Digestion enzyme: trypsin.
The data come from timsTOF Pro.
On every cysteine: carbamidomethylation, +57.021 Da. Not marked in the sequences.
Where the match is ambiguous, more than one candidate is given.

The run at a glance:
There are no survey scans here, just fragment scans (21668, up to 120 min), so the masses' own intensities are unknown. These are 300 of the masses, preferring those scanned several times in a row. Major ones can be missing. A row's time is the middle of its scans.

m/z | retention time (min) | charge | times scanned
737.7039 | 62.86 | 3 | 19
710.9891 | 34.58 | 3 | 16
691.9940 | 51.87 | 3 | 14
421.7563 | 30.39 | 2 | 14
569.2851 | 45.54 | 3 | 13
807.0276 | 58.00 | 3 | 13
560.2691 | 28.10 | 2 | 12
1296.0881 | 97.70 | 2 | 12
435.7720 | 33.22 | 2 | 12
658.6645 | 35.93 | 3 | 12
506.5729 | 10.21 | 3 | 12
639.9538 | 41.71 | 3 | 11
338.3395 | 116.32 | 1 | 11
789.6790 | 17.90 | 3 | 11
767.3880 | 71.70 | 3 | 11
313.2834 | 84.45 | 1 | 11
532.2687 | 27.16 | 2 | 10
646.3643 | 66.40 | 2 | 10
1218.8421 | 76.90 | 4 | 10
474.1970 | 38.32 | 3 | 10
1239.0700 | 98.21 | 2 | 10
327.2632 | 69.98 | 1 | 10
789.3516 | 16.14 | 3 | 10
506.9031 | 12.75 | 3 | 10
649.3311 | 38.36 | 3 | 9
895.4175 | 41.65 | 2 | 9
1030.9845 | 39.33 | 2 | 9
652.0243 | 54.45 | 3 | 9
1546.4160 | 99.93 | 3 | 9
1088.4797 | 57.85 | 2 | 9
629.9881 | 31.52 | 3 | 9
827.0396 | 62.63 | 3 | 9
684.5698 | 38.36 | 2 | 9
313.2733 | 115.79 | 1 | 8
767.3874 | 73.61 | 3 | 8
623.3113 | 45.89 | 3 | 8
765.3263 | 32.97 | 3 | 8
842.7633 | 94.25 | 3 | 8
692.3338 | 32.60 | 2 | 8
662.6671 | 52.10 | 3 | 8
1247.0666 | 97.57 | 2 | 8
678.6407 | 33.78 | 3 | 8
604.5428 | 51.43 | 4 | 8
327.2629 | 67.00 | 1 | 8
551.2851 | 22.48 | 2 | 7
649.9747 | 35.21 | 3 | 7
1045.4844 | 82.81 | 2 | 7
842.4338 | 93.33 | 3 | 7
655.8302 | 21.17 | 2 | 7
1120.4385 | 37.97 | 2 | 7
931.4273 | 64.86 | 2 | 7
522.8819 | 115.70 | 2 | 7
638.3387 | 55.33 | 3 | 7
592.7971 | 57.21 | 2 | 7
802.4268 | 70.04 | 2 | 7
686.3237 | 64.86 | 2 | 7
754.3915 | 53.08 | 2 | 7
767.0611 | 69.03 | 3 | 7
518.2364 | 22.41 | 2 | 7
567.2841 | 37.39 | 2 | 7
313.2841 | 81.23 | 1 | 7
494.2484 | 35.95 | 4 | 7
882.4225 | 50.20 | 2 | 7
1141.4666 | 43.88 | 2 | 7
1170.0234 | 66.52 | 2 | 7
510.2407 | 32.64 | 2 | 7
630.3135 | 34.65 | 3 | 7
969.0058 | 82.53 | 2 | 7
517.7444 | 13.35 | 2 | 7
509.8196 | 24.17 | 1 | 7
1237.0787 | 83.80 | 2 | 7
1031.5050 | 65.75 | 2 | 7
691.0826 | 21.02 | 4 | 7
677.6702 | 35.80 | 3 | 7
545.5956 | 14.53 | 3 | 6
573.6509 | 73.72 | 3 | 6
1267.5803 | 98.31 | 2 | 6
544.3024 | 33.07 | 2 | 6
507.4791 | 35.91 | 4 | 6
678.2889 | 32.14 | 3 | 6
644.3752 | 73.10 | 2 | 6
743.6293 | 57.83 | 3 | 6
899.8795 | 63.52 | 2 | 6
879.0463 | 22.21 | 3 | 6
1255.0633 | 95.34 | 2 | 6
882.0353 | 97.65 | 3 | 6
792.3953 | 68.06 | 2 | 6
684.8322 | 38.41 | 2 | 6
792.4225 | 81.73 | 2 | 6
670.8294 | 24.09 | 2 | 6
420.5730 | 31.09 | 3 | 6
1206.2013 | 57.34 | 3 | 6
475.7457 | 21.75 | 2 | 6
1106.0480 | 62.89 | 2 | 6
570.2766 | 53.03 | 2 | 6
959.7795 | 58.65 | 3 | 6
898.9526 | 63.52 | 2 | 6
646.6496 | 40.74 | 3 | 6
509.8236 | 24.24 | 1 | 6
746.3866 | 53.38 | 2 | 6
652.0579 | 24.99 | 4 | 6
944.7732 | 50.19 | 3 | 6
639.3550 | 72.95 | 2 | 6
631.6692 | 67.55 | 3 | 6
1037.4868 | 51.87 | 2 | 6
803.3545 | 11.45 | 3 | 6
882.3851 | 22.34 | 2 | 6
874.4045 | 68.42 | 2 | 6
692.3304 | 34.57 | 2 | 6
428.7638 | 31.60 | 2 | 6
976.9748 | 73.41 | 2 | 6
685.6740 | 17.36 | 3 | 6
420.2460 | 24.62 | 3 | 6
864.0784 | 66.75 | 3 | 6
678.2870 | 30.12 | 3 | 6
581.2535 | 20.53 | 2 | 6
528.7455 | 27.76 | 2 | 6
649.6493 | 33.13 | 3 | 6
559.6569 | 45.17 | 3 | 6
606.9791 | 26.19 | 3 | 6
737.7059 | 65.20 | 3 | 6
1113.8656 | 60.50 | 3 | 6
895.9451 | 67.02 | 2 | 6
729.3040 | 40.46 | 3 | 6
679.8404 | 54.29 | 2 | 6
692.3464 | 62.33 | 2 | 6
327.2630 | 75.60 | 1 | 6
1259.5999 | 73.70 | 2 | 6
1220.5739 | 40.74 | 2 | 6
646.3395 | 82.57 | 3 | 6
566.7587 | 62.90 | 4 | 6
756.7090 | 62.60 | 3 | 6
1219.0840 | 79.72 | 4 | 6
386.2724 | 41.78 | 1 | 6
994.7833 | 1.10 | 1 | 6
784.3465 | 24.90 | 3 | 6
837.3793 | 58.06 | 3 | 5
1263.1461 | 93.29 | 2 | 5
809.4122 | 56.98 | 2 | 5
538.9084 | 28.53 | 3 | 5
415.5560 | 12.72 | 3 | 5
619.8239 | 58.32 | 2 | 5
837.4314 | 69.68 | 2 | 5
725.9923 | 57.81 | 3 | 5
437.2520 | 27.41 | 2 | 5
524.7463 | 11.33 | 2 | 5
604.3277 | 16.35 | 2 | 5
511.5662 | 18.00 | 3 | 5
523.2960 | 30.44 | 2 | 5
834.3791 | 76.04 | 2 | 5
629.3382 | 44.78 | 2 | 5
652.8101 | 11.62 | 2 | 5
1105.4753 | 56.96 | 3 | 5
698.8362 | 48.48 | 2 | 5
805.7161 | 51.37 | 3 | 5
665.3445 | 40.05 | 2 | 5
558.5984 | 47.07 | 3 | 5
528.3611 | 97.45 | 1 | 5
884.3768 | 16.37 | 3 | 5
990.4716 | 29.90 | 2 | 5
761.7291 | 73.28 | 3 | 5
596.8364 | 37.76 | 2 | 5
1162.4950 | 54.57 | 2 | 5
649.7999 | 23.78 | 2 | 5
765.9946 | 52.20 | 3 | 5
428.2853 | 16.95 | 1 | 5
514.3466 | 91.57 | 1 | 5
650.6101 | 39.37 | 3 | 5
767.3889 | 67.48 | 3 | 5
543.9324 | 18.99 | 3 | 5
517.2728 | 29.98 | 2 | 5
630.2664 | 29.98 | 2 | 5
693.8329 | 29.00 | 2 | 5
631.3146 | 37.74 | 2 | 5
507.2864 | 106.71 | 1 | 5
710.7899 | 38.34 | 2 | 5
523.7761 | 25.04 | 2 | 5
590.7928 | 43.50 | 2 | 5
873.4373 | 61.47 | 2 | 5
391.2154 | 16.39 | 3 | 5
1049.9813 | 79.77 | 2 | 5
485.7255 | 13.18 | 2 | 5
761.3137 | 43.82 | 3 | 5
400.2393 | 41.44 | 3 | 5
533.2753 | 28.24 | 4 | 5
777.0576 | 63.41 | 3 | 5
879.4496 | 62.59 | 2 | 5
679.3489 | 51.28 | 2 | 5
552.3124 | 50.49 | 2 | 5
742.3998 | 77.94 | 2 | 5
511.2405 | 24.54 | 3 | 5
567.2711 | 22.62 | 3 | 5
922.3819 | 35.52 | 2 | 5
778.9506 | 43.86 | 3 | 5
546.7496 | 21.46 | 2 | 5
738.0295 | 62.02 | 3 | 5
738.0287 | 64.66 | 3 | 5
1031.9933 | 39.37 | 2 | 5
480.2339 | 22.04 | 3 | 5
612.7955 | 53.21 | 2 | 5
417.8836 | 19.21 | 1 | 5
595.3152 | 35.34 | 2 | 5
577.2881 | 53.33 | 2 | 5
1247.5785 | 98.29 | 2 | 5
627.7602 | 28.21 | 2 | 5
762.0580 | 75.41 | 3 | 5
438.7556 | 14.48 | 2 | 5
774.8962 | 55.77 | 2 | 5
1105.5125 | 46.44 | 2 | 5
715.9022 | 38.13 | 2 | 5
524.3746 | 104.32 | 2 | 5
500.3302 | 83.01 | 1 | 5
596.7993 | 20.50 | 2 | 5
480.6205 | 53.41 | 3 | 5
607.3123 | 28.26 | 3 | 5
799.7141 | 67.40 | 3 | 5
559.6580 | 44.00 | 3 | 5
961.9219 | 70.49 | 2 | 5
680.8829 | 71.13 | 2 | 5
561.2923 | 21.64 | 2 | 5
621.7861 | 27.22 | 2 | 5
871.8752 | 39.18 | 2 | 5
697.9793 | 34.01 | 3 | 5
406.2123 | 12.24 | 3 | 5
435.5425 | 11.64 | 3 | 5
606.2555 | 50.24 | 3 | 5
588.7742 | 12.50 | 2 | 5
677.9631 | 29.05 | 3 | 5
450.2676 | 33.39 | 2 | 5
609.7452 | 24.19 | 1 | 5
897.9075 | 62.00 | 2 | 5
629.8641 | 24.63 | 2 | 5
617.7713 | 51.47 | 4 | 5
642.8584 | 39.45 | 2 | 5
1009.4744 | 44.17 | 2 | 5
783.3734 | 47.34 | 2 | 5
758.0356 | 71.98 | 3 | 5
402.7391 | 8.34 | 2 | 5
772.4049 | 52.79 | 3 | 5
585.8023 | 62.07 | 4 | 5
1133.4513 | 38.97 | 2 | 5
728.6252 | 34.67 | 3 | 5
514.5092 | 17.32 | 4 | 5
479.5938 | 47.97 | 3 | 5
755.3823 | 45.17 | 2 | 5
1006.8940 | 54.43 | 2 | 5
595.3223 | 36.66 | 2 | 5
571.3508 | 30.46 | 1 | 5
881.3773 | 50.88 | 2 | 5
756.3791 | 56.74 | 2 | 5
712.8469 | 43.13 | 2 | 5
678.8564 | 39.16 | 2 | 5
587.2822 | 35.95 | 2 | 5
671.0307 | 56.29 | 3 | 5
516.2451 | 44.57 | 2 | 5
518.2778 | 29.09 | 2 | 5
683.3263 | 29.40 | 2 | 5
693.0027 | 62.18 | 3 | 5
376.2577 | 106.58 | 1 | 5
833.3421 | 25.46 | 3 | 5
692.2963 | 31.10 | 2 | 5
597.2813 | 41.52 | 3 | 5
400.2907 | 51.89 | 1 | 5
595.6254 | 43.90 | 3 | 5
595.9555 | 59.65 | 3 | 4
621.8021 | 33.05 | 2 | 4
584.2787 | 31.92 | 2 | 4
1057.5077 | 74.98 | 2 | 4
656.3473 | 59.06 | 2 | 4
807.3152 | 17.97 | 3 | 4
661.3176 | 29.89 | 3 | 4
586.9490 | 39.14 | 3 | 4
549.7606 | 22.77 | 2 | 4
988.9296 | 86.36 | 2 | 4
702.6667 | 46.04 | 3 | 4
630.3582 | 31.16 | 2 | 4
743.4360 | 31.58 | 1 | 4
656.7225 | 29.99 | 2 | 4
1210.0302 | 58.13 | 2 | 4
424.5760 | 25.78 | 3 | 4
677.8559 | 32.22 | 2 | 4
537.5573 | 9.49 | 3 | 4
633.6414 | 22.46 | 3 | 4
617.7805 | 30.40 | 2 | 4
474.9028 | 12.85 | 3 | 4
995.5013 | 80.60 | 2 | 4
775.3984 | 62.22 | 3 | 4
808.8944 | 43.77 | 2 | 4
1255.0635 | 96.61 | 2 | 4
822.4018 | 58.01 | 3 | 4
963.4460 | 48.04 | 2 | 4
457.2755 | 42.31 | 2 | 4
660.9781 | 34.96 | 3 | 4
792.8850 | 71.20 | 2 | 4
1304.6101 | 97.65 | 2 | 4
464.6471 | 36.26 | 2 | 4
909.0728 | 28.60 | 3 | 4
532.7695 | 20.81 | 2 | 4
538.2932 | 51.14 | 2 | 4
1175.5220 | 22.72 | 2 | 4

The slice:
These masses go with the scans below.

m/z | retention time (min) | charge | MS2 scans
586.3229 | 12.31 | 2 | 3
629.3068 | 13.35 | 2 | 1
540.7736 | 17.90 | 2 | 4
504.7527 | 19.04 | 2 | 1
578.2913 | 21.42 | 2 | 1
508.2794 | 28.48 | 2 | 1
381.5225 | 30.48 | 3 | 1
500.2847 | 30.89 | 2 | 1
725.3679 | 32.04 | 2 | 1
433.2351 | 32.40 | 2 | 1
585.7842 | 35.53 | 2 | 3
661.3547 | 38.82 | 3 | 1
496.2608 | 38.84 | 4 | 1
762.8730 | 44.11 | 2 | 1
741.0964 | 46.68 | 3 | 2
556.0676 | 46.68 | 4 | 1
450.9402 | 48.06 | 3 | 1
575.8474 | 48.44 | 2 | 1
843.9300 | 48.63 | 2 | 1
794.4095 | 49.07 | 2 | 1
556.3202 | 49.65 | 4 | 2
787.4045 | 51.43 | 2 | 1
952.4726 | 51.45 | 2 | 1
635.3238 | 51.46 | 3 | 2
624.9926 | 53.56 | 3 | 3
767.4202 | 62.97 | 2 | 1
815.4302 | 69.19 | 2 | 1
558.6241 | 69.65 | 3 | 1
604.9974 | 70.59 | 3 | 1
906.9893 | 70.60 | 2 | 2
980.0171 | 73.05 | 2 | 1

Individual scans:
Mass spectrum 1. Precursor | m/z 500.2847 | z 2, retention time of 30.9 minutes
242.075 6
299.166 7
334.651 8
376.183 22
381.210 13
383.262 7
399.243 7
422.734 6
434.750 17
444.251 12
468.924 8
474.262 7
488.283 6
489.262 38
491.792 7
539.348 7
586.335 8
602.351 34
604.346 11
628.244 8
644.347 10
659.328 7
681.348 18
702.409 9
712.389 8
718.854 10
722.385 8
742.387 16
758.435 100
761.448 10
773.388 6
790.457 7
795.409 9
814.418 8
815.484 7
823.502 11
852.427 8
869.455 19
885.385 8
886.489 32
Plausible peptides:
  LQGVIINDK (confidence 0.90)
Peak annotations:
m/z 376.18: y3
m/z 489.26: y4
m/z 602.35: y5
m/z 758.44: y7
m/z 886.49: y8
m/z 299.17: b3
m/z 869.46: y8-NH3
m/z 434.75: y8-H2O²⁺
m/z 381.21: b4-NH3
m/z 383.26: internal GVII

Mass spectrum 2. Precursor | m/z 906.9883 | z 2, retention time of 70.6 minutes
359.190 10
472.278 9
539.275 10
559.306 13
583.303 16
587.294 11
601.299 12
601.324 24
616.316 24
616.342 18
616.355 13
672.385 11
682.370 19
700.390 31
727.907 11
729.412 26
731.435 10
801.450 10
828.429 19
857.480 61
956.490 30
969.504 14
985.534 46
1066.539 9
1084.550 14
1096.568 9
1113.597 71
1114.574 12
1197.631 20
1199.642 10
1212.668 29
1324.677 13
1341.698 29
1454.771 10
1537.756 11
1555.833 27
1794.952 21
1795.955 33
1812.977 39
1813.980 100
Plausible peptides:
  SGLTLEVQQQLGDGVIR (confidence 0.99)
Peak annotations:
m/z 559.31: y5
m/z 616.34: y6
m/z 729.41: y7
m/z 857.48: y8
m/z 985.53: y9
m/z 1113.60: y10
m/z 1212.67: y11
m/z 1341.70: y12
m/z 1454.77: y13
m/z 727.91: y13²⁺
m/z 1555.83: y14
m/z 359.19: b4
m/z 472.28: b5
m/z 601.32: b6
m/z 700.39: b7
m/z 828.43: b8
m/z 956.49: b9
m/z 1084.55: b10
m/z 1197.63: b11
m/z 1096.57: y10-NH3
m/z 1324.68: y12-NH3
m/z 583.30: b6-H2O
m/z 682.37: b7-H2O
m/z 1066.54: b10-H2O
m/z 672.39: a7
m/z 1812.98: prec

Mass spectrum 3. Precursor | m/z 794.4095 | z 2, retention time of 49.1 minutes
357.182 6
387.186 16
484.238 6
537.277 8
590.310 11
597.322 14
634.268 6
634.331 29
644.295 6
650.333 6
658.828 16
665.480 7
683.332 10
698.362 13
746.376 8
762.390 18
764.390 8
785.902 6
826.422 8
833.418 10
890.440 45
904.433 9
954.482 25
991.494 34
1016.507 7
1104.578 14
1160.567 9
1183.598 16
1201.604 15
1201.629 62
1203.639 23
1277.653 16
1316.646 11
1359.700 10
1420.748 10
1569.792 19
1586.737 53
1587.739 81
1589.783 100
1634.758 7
Plausible peptides:
  ASIDPLTGAQPYQAR (confidence 0.99)
Peak annotations:
m/z 537.28: y4
m/z 634.33: y5
m/z 762.39: y6
m/z 833.42: y7
m/z 890.44: y8
m/z 991.49: y9
m/z 1104.58: y10
m/z 1201.63: y11
m/z 1316.65: y12
m/z 658.83: y12²⁺
m/z 387.19: b4
m/z 484.24: b5
m/z 597.32: b6
m/z 698.36: b7
m/z 826.42: b9
m/z 954.48: b10
m/z 357.18: y3-NH3
m/z 785.90: prec-NH3²⁺

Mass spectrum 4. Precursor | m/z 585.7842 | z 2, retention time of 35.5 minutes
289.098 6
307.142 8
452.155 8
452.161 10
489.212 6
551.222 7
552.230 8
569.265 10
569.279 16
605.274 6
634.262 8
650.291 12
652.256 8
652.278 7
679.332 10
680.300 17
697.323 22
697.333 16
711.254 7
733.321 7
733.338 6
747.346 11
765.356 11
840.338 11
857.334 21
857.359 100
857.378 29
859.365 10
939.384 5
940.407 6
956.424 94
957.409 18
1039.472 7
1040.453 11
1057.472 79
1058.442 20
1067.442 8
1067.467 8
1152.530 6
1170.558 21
Plausible peptides:
  ITVCQYVCK (confidence 0.99)
Peak annotations:
m/z 307.14: y2
m/z 569.28: y4
m/z 697.33: y5
m/z 857.36: y6
m/z 956.42: y7
m/z 1057.47: y8
m/z 765.36: b6
m/z 680.30: y5-NH3
m/z 840.34: y6-NH3
m/z 1039.47: y8-H2O
m/z 1040.45: y8-NH3
m/z 747.35: b6-H2O
m/z 1170.56: prec
m/z 452.16: internal CQY
m/z 489.21: internal TVCQ
m/z 551.22: internal VCQY

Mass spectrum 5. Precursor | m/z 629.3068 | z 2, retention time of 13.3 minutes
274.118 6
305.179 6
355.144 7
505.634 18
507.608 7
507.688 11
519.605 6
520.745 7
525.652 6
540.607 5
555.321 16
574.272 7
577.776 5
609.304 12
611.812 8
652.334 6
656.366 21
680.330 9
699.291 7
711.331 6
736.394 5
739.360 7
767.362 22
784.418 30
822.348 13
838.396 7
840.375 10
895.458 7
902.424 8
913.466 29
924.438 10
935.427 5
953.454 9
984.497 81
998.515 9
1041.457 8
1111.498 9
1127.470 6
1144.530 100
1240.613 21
Plausible peptides:
  LCAEQTHLSAK (confidence 0.99)
Peak annotations:
m/z 305.18: y3
m/z 555.32: y5
m/z 656.37: y6
m/z 784.42: y7
m/z 913.47: y8
m/z 984.50: y9
m/z 1144.53: y10
m/z 274.12: b2
m/z 840.38: b7
m/z 953.45: b8
m/z 520.75: b9²⁺
m/z 1111.50: b10
m/z 895.46: y8-H2O
m/z 822.35: b7-H2O
m/z 935.43: b8-H2O

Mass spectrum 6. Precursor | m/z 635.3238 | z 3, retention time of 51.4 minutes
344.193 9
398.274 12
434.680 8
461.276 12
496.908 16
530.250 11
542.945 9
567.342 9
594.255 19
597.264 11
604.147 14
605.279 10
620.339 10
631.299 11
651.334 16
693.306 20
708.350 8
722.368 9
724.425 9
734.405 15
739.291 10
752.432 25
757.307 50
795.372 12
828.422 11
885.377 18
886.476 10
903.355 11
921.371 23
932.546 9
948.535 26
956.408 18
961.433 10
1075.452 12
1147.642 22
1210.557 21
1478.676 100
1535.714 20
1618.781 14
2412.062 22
Plausible peptides:
  IALAGPATGPVAQYGDM[Oxidation]QK (confidence 0.90)
Peak annotations:
m/z 594.26: y5
m/z 757.31: y6
m/z 885.38: y7
m/z 956.41: y8
m/z 605.28: y11²⁺
m/z 1478.68: y14
m/z 1535.71: y15
m/z 752.43: b9
m/z 948.54: b11
m/z 1147.64: b13
m/z 434.68: y7-NH3²⁺
m/z 795.37: y16-NH3²⁺
m/z 734.41: b9-H2O

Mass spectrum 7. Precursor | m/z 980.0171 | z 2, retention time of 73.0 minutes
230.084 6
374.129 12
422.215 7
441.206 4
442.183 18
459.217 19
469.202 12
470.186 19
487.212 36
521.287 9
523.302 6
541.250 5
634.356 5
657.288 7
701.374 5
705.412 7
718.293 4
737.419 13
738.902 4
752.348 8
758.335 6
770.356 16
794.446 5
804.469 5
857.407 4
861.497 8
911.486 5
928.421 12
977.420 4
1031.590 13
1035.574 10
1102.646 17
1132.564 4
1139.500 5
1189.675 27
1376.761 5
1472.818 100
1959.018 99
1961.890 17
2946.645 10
Plausible peptides:
  GSNDIPSVSAGLGVAIVSTSK (confidence 0.90)
Peak annotations:
m/z 422.22: y4
m/z 521.29: y5
m/z 705.41: y7
m/z 804.47: y8
m/z 861.50: y9
m/z 1031.59: y11
m/z 1102.65: y12
m/z 1189.68: y13
m/z 1472.82: y16
m/z 374.13: b4
m/z 487.21: b5
m/z 770.36: b8
m/z 857.41: b9
m/z 928.42: b10
m/z 469.20: b5-H2O
m/z 470.19: b5-NH3
m/z 752.35: b8-H2O
m/z 459.22: a5
m/z 1959.02: prec

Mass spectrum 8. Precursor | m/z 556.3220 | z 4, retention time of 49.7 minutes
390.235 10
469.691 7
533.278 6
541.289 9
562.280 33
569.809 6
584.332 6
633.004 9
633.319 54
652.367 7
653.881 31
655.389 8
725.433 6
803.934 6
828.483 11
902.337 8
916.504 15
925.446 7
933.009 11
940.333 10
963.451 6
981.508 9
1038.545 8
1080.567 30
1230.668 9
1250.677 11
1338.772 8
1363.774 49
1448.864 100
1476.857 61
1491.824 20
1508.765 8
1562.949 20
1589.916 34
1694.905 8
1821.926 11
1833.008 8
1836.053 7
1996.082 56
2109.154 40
Plausible peptides:
  LIVAVGRRPQTN[Deamidated]GLLAGDSGVK (confidence 0.70)
  LIVAVGR[Deamidated]RPQTNGLLAGDSGVK (confidence 0.05)
  LIVAVGRR[Deamidated]PQTNGLLAGDSGVK (confidence 0.05)
  something else (confidence 0.20)
Positional isomers that this scan does not fully resolve.
Peak annotations, assuming the first:
m/z 390.24: y4
m/z 562.28: y6
m/z 633.32: y7
m/z 916.50: y10
m/z 633.00: y19³⁺
m/z 1996.08: y20
m/z 2109.15: y21
m/z 653.88: b12²⁺
m/z 1363.77: b13
m/z 1476.86: b14
m/z 1833.01: b18
m/z 1448.86: a14

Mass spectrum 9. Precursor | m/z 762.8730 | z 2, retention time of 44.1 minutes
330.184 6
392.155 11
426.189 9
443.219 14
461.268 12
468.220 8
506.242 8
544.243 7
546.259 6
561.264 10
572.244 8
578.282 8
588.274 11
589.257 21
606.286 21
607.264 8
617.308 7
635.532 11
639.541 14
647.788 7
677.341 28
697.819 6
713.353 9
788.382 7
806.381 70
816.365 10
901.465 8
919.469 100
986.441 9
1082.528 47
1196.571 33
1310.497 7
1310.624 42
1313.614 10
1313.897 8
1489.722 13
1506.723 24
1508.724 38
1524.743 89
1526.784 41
Plausible peptides:
  TLNNYIESESLNK (confidence 0.99)
Peak annotations:
m/z 461.27: y4
m/z 677.34: y6
m/z 806.38: y7
m/z 919.47: y8
m/z 1082.53: y9
m/z 1196.57: y10
m/z 1310.62: y11
m/z 443.22: b4
m/z 606.29: b5
m/z 788.38: y7-H2O
m/z 901.47: y8-H2O
m/z 426.19: b4-NH3
m/z 588.27: b5-H2O
m/z 589.26: b5-NH3
m/z 1524.74: prec
m/z 392.16: internal NNY

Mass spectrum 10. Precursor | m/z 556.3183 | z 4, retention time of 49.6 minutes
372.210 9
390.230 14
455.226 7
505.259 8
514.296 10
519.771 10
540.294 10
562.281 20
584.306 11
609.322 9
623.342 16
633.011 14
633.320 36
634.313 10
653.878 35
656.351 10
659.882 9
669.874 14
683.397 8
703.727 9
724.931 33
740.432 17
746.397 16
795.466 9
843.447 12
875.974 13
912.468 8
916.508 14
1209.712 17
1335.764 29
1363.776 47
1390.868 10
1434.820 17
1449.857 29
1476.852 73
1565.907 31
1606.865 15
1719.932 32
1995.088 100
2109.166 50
Plausible peptides:
  LIVAVGRRPQTN[Deamidated]GLLAGDSGVK (confidence 0.80)
  LIVAVGRRPQ[Deamidated]TNGLLAGDSGVK (confidence 0.05)
  something else (confidence 0.15)
Positional isomers that this scan does not fully resolve.
Peak annotations, assuming the first:
m/z 390.23: y4
m/z 505.26: y5
m/z 562.28: y6
m/z 633.32: y7
m/z 746.40: y8
m/z 916.51: y10
m/z 609.32: y18³⁺
m/z 633.01: y19³⁺
m/z 2109.17: y21
m/z 703.73: y21³⁺
m/z 653.88: b12²⁺
m/z 1363.78: b13
m/z 1476.85: b14
m/z 795.47: b15²⁺

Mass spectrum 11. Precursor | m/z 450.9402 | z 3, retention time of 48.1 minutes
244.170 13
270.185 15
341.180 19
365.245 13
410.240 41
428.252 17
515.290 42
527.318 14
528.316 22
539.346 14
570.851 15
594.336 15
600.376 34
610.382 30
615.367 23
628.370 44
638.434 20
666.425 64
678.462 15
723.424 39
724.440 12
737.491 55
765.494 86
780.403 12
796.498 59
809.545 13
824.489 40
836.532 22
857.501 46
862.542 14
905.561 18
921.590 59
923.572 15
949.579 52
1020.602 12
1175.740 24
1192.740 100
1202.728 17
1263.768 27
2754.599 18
Plausible peptides:
  SASIRIPVVPSPK (confidence 0.99)
Peak annotations:
m/z 244.17: y2
m/z 428.25: y4
m/z 527.32: y5
m/z 836.53: y8
m/z 1192.74: y11
m/z 1263.77: y12
m/z 515.29: b5
m/z 628.37: b6
m/z 824.49: b8
m/z 923.57: b9
m/z 1020.60: b10
m/z 410.24: y4-H2O
m/z 341.18: b4-H2O
m/z 905.56: b9-H2O
m/z 594.34: b12-NH3²⁺
m/z 796.50: a8

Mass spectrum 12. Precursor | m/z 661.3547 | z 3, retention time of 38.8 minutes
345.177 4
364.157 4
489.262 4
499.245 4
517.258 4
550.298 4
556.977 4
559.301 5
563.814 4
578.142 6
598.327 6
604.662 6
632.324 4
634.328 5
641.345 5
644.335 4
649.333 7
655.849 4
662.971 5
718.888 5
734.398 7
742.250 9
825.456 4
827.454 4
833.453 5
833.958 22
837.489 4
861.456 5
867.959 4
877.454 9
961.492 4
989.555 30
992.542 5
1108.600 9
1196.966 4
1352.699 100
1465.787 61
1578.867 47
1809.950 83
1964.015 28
Plausible peptides:
  ATGSSILPEHPGFQSGRIK (confidence 0.90)
Peak annotations:
m/z 989.56: y9
m/z 1352.70: y12
m/z 1465.79: y13
m/z 1578.87: y14
m/z 833.45: y15²⁺
m/z 1809.95: y17
m/z 517.26: b6
m/z 1108.60: y10-H2O
m/z 867.96: y16-H2O²⁺
m/z 499.25: b6-H2O
m/z 489.26: a6
m/z 345.18: internal GSSI
m/z 364.16: internal PEH

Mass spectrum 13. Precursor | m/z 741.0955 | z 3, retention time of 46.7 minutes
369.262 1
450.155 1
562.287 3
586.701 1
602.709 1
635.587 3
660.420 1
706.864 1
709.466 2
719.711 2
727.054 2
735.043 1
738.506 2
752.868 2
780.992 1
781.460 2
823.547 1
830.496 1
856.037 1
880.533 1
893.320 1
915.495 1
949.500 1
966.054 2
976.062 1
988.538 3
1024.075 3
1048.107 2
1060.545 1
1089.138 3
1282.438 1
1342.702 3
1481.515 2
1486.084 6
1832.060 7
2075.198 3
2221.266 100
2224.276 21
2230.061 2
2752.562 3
Plausible peptides:
  LIVAVGRRPQTNGLLAGDSGVK (confidence 0.60)
  something else (confidence 0.40)
Peak annotations:
m/z 562.29: y6
m/z 709.47: b7
m/z 830.50: b16²⁺
m/z 1832.06: b18
m/z 988.54: b20²⁺
m/z 2075.20: b21
m/z 2221.27: prec

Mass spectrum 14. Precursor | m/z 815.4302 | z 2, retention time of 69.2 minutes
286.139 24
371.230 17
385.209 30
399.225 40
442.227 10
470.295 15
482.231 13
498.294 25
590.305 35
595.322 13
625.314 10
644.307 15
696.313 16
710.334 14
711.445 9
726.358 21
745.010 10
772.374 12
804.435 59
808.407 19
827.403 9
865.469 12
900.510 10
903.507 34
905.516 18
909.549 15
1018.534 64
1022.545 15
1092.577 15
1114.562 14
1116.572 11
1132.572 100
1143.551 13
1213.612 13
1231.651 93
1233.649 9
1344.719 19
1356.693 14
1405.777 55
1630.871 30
Plausible peptides:
  GDIIVNDVTLTNDLK (confidence 0.99)
Peak annotations:
m/z 590.31: y5
m/z 804.44: y7
m/z 903.51: y8
m/z 1018.53: y9
m/z 1132.57: y10
m/z 1231.65: y11
m/z 1344.72: y12
m/z 286.14: b3
m/z 399.23: b4
m/z 498.29: b5
m/z 1114.56: y10-H2O
m/z 1213.61: y11-H2O
m/z 710.33: b7-NH3
m/z 808.41: b8-H2O
m/z 1022.55: b10-H2O
m/z 470.30: a5
m/z 442.23: internal IVND

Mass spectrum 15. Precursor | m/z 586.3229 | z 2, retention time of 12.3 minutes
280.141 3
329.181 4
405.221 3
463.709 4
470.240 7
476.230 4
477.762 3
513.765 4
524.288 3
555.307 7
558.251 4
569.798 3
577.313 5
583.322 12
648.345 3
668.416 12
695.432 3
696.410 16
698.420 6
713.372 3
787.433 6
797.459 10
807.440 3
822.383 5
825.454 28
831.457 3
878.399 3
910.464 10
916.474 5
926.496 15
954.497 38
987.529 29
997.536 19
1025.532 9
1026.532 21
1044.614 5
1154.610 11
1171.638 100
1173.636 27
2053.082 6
Plausible peptides:
  RANQLIEEAK (confidence 0.99)
Peak annotations:
m/z 476.23: y4
m/z 470.24: b4
m/z 583.32: b5
m/z 696.41: b6
m/z 825.45: b7
m/z 954.50: b8
m/z 477.76: b8²⁺
m/z 1025.53: b9
m/z 329.18: y3-H2O
m/z 926.50: y8-H2O
m/z 997.54: y9-H2O
m/z 807.44: b7-H2O
m/z 668.42: a6
m/z 797.46: a7
m/z 577.31: prec-H2O²⁺
m/z 1171.64: prec

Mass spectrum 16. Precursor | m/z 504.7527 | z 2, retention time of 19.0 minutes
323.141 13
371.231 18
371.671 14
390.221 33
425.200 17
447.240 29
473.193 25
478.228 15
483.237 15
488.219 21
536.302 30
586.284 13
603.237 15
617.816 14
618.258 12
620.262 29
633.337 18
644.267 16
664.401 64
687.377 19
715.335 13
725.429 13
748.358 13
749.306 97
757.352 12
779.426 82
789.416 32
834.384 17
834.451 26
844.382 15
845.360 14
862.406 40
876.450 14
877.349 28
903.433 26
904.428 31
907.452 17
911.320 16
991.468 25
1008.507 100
Plausible peptides:
  DNDKFELK (confidence 0.99)
Peak annotations:
m/z 536.30: y4
m/z 664.40: y5
m/z 779.43: y6
m/z 390.22: y6²⁺
m/z 447.24: y7²⁺
m/z 473.19: b4
m/z 620.26: b5
m/z 749.31: b6
m/z 862.41: b7
m/z 371.23: y3-H2O
m/z 876.45: y7-NH3
m/z 603.24: b5-NH3
m/z 844.38: b7-H2O
m/z 845.36: b7-NH3

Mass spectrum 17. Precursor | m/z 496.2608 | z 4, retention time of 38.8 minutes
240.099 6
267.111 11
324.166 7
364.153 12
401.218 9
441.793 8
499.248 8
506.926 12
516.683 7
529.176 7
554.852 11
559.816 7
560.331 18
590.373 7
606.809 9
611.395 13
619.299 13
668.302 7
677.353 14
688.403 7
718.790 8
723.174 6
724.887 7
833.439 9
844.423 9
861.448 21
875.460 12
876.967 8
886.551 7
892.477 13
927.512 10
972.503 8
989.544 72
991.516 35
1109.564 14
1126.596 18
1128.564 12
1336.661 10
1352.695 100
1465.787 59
Same neutral mass as scan 12, in a different charge state and at about the same time. The peaks in common include that scan's y9, y12 and y13.
Plausible peptides:
  ATGSSILPEHPGFQSGRIK (confidence 0.90)
Peak annotations:
m/z 688.40: y6
m/z 989.54: y9
m/z 1126.60: y10
m/z 1352.70: y12
m/z 1465.79: y13
m/z 876.97: y16²⁺
m/z 875.46: y8-NH3
m/z 1109.56: y10-NH3
m/z 724.89: y13-NH3²⁺
m/z 499.25: b6-H2O
m/z 991.52: prec²⁺

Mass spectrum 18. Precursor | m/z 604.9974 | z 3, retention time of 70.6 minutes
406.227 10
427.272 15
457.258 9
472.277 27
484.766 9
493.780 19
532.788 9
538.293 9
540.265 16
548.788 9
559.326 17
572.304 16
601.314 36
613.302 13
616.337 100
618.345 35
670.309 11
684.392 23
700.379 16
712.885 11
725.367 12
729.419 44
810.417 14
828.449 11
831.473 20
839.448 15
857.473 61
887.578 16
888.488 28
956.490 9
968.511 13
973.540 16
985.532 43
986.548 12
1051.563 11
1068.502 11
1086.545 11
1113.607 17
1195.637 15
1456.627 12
Same neutral mass as scan 2, in a different charge state and at about the same time. Shared peaks include that scan's b6, b7, b9, y6, y7, y8, y9 and y10.
Plausible peptides:
  SGLTLEVQQQLGDGVIR (confidence 0.99)
Peak annotations:
m/z 559.33: y5
m/z 616.34: y6
m/z 729.42: y7
m/z 857.47: y8
m/z 985.53: y9
m/z 1113.61: y10
m/z 472.28: b5
m/z 601.31: b6
m/z 700.38: b7
m/z 828.45: b8
m/z 956.49: b9
m/z 427.27: y4-NH3
m/z 968.51: y9-NH3
m/z 484.77: y9-NH3²⁺
m/z 548.79: y10-NH3²⁺
m/z 1195.64: y11-NH3
m/z 810.42: b8-H2O

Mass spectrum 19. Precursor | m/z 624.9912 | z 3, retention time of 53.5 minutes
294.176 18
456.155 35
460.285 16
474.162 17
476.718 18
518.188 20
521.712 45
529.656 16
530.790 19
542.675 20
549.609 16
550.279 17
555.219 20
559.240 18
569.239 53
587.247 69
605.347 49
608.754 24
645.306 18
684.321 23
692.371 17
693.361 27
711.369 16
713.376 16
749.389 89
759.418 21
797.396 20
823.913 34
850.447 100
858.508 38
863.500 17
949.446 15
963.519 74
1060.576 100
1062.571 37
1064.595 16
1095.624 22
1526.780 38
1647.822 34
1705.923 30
Plausible peptides:
  LLPECSLPLTGSGCIKK (confidence 0.90)
Peak annotations:
m/z 605.35: y5
m/z 692.37: y6
m/z 749.39: y7
m/z 850.45: y8
m/z 963.52: y9
m/z 1060.58: y10
m/z 530.79: y10²⁺
m/z 823.91: y15²⁺
m/z 549.61: y15³⁺
m/z 474.16: internal PECS
m/z 587.25: internal PECSL

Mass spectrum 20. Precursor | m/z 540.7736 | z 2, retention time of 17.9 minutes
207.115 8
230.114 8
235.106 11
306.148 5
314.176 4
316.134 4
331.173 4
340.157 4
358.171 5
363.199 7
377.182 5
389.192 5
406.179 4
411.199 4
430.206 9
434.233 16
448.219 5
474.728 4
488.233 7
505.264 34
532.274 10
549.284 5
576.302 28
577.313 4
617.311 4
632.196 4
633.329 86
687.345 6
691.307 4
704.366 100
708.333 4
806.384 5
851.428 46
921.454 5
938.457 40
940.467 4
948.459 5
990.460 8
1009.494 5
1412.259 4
Plausible peptides:
  AASFAGAAASTR (confidence 0.99)
Peak annotations:
m/z 363.20: y3
m/z 434.23: y4
m/z 505.26: y5
m/z 576.30: y6
m/z 633.33: y7
m/z 704.37: y8
m/z 851.43: y9
m/z 938.46: y10
m/z 1009.49: y11
m/z 230.11: b3
m/z 377.18: b4
m/z 448.22: b5
m/z 687.35: y8-NH3
m/z 921.45: y10-NH3
m/z 430.21: b5-H2O
m/z 235.11: internal SF

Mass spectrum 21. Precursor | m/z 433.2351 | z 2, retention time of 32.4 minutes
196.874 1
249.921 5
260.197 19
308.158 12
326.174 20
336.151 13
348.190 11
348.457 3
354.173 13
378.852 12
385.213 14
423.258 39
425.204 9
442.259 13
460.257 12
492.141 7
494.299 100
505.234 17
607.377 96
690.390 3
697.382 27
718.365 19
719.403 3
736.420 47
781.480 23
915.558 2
Plausible peptides:
  EELAYLK (confidence 0.90)
Peak annotations:
m/z 260.20: y2
m/z 423.26: y3
m/z 494.30: y4
m/z 607.38: y5
m/z 736.42: y6
m/z 719.40: y6-NH3
m/z 425.20: b4-H2O
m/z 348.19: internal LAY

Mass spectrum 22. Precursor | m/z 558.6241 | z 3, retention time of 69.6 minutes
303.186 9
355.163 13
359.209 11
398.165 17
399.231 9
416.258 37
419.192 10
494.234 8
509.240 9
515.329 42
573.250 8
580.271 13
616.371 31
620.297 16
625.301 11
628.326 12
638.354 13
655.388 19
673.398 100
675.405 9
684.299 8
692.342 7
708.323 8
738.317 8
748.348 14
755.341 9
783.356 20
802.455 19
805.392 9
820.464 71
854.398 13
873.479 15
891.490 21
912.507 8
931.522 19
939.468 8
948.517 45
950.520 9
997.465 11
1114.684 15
Plausible peptides:
  YAYVGATGAFGTVLAGR (confidence 0.99)
Peak annotations:
m/z 416.26: y4
m/z 515.33: y5
m/z 616.37: y6
m/z 673.40: y7
m/z 820.46: y8
m/z 891.49: y9
m/z 948.52: y10
m/z 398.17: b3
m/z 625.30: b6
m/z 783.36: b8
m/z 854.40: b9
m/z 399.23: y4-NH3
m/z 655.39: y7-H2O
m/z 802.46: y8-H2O
m/z 873.48: y9-H2O
m/z 708.32: b7-H2O

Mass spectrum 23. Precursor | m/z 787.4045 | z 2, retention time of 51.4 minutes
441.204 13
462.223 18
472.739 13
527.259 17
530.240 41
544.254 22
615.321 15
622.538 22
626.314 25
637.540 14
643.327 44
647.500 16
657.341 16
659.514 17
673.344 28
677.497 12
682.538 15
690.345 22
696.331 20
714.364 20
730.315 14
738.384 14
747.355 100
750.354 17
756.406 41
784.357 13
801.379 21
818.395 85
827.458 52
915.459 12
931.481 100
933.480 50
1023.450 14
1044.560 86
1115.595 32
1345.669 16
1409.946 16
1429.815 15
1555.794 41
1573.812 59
Plausible peptides:
  VETEAILAGDLSNNK (confidence 0.99)
Peak annotations:
m/z 462.22: y4
m/z 690.35: y6
m/z 747.36: y7
m/z 818.40: y8
m/z 931.48: y9
m/z 1044.56: y10
m/z 1115.60: y11
m/z 1345.67: y13
m/z 673.34: y13²⁺
m/z 530.24: b5
m/z 643.33: b6
m/z 756.41: b7
m/z 827.46: b8
m/z 801.38: y8-NH3
m/z 738.38: b7-H2O

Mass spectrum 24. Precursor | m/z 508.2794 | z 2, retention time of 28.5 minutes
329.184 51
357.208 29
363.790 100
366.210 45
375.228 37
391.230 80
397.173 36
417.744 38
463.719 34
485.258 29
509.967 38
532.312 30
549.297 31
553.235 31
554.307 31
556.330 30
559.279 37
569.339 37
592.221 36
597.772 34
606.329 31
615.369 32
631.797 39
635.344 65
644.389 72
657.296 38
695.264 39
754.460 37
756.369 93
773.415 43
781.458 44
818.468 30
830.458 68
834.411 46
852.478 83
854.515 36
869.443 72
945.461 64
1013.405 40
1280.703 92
Plausible peptides:
  YAHIGDVIK (confidence 0.99)
Peak annotations:
m/z 644.39: y6
m/z 781.46: y7
m/z 391.23: y7²⁺
m/z 852.48: y8
m/z 485.26: b4
m/z 657.30: b6
m/z 756.37: b7
m/z 869.44: b8
m/z 417.74: y8-H2O²⁺

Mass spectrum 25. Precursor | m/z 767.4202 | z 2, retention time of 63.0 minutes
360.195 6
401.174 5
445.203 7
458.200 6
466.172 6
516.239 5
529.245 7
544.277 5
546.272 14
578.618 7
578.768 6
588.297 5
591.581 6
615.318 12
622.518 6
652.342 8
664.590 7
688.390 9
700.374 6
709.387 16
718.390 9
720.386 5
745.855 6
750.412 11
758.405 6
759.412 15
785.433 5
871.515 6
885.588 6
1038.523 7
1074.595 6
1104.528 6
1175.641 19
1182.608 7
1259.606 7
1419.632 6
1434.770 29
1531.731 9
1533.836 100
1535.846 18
Plausible peptides:
  VPYTTTLAGAEAIVK (confidence 0.60)
  something else (confidence 0.40)
Peak annotations:
m/z 871.52: y9
m/z 1434.77: y14
m/z 360.20: b3
m/z 709.39: y14-NH3²⁺
m/z 544.28: b5-H2O
m/z 758.41: b7-H2O

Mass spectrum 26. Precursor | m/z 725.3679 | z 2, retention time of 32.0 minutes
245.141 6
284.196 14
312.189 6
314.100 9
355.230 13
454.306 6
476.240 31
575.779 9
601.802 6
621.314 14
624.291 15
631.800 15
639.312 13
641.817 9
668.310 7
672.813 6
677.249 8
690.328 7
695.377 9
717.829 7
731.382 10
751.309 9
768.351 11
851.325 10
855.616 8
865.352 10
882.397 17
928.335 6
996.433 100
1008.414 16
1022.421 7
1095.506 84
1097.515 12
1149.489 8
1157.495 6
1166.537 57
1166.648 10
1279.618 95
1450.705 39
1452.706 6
Plausible peptides:
  AVLAVNNEYTNNK (confidence 0.99)
Peak annotations:
m/z 476.24: y4
m/z 639.31: y5
m/z 768.35: y6
m/z 882.40: y7
m/z 996.43: y8
m/z 1095.51: y9
m/z 1166.54: y10
m/z 1279.62: y11
m/z 284.20: b3
m/z 355.23: b4
m/z 454.31: b5
m/z 865.35: y7-NH3
m/z 631.80: y11-NH3²⁺

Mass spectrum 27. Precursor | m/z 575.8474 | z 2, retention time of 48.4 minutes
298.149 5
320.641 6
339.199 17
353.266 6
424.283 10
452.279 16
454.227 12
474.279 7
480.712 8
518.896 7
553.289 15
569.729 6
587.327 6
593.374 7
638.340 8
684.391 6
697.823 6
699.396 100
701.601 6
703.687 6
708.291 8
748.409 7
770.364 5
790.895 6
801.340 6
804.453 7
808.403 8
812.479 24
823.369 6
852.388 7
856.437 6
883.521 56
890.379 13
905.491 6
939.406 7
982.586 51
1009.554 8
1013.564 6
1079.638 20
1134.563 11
Plausible peptides:
  APVAIPAGVEVK (confidence 0.99)
Peak annotations:
m/z 474.28: y4
m/z 699.40: y7
m/z 812.48: y8
m/z 883.52: y9
m/z 982.59: y10
m/z 1079.64: y11
m/z 339.20: b4
m/z 452.28: b5
m/z 905.49: b10
m/z 454.23: internal PAGVE
m/z 553.29: internal PAGVEV

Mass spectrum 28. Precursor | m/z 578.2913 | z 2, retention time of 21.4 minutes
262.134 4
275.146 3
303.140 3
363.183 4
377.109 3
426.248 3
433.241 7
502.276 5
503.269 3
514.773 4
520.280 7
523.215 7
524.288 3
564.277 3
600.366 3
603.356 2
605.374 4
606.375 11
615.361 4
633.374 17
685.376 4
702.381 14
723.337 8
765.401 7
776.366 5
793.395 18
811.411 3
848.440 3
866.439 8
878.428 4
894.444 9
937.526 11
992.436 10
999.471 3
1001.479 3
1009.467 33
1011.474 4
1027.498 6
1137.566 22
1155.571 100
Plausible peptides: none found

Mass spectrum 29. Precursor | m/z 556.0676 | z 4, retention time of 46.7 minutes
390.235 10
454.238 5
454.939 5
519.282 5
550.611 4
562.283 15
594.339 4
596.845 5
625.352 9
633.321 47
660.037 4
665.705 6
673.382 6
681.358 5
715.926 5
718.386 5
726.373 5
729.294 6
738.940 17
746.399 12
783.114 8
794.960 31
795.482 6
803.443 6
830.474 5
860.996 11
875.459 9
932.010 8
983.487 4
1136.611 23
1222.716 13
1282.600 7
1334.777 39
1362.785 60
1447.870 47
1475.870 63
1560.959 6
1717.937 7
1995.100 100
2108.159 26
Plausible peptides:
  LIVAVGRRPQTNGLLAGDSGVK (confidence 0.90)
Peak annotations:
m/z 390.24: y4
m/z 562.28: y6
m/z 633.32: y7
m/z 746.40: y8
m/z 1995.10: y20
m/z 665.71: y20³⁺
m/z 2108.16: y21
m/z 1362.79: b13
m/z 454.94: b13³⁺
m/z 1475.87: b14
m/z 673.38: b13-NH3²⁺
m/z 1447.87: a14

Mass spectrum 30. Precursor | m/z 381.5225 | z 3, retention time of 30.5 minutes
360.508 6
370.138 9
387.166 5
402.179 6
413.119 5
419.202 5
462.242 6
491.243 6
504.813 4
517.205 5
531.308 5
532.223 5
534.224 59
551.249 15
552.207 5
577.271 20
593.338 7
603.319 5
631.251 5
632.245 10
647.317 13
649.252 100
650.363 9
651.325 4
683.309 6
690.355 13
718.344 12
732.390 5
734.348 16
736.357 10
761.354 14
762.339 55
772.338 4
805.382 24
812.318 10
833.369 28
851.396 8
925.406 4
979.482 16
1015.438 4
Plausible peptides:
  YDDRFDLAK (confidence 0.90)
Peak annotations:
m/z 593.34: y5
m/z 979.48: y8
m/z 812.32: b6
m/z 925.41: b7
m/z 732.39: y6-NH3
m/z 532.22: b4-H2O

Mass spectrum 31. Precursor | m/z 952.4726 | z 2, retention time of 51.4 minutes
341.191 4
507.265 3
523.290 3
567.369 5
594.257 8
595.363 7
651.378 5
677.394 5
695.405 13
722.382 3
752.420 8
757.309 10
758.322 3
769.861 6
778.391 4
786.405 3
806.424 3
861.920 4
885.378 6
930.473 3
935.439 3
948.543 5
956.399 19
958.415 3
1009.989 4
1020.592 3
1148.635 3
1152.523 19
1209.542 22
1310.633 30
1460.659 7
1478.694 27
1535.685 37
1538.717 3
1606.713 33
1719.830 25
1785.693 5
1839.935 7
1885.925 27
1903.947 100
Same neutral mass as scan 6, at another charge and at about the same time. Shared peaks include scan 6's b9, b11, y5, y6, y7, y8, y14 and y15.
Plausible peptides:
  IALAGPATGPVAQYGDM[Oxidation]QK (confidence 0.90)
Peak annotations:
m/z 594.26: y5
m/z 757.31: y6
m/z 885.38: y7
m/z 956.40: y8
m/z 1152.52: y10
m/z 1209.54: y11
m/z 1478.69: y14
m/z 1535.69: y15
m/z 1606.71: y16
m/z 1719.83: y17
m/z 695.41: b8
m/z 752.42: b9
m/z 948.54: b11
m/z 1460.66: y14-H2O
m/z 677.39: b8-H2O
m/z 1903.95: prec

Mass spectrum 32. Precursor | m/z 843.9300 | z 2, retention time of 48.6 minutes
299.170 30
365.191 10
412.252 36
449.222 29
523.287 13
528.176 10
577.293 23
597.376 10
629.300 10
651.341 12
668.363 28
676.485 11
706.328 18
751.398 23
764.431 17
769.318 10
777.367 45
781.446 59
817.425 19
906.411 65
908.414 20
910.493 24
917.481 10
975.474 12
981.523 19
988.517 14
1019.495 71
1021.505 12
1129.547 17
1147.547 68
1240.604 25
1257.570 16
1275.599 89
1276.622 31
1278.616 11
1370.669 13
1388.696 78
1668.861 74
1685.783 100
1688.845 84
Plausible peptides:
  NAIIQQIEAEQTNSK (confidence 0.99)
Peak annotations:
m/z 577.29: y5
m/z 706.33: y6
m/z 777.37: y7
m/z 906.41: y8
m/z 1019.50: y9
m/z 1147.55: y10
m/z 1275.60: y11
m/z 1388.70: y12
m/z 751.40: y13²⁺
m/z 299.17: b3
m/z 412.25: b4
m/z 668.36: b6
m/z 781.45: b7
m/z 910.49: b8
m/z 981.52: b9
m/z 1129.55: y10-H2O
m/z 629.30: y11-H2O²⁺
m/z 1370.67: y12-H2O
m/z 523.29: b5-NH3
m/z 651.34: b6-NH3
m/z 764.43: b7-NH3

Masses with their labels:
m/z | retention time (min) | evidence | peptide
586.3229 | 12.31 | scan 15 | RANQLIEEAK
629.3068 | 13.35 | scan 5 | LCAEQTHLSAK
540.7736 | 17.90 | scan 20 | AASFAGAAASTR
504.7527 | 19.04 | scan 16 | DNDKFELK
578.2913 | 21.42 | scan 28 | not assigned
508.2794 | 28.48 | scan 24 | YAHIGDVIK
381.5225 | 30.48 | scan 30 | YDDRFDLAK
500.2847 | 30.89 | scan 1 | LQGVIINDK
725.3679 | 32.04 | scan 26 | AVLAVNNEYTNNK
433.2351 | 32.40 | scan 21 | EELAYLK
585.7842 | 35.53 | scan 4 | ITVCQYVCK
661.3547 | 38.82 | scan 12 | ATGSSILPEHPGFQSGRIK
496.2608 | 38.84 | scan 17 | ATGSSILPEHPGFQSGRIK
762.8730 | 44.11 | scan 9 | TLNNYIESESLNK
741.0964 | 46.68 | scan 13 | LIVAVGRRPQTNGLLAGDSGVK (uncertain)
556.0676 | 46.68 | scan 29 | LIVAVGRRPQTNGLLAGDSGVK
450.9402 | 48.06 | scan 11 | SASIRIPVVPSPK
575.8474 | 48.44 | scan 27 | APVAIPAGVEVK
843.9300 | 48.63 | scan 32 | NAIIQQIEAEQTNSK
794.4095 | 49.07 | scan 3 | ASIDPLTGAQPYQAR
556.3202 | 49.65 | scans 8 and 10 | LIVAVGRRPQTN[Deamidated]GLLAGDSGVK (site uncertain)
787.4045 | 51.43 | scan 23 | VETEAILAGDLSNNK
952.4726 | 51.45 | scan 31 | IALAGPATGPVAQYGDM[Oxidation]QK
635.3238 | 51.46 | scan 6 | IALAGPATGPVAQYGDM[Oxidation]QK
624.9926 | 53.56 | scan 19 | LLPECSLPLTGSGCIKK
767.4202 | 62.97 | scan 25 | VPYTTTLAGAEAIVK (uncertain)
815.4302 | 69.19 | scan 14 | GDIIVNDVTLTNDLK
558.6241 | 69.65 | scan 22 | YAYVGATGAFGTVLAGR
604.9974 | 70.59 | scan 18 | SGLTLEVQQQLGDGVIR
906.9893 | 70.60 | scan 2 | SGLTLEVQQQLGDGVIR
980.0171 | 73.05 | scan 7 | GSNDIPSVSAGLGVAIVSTSK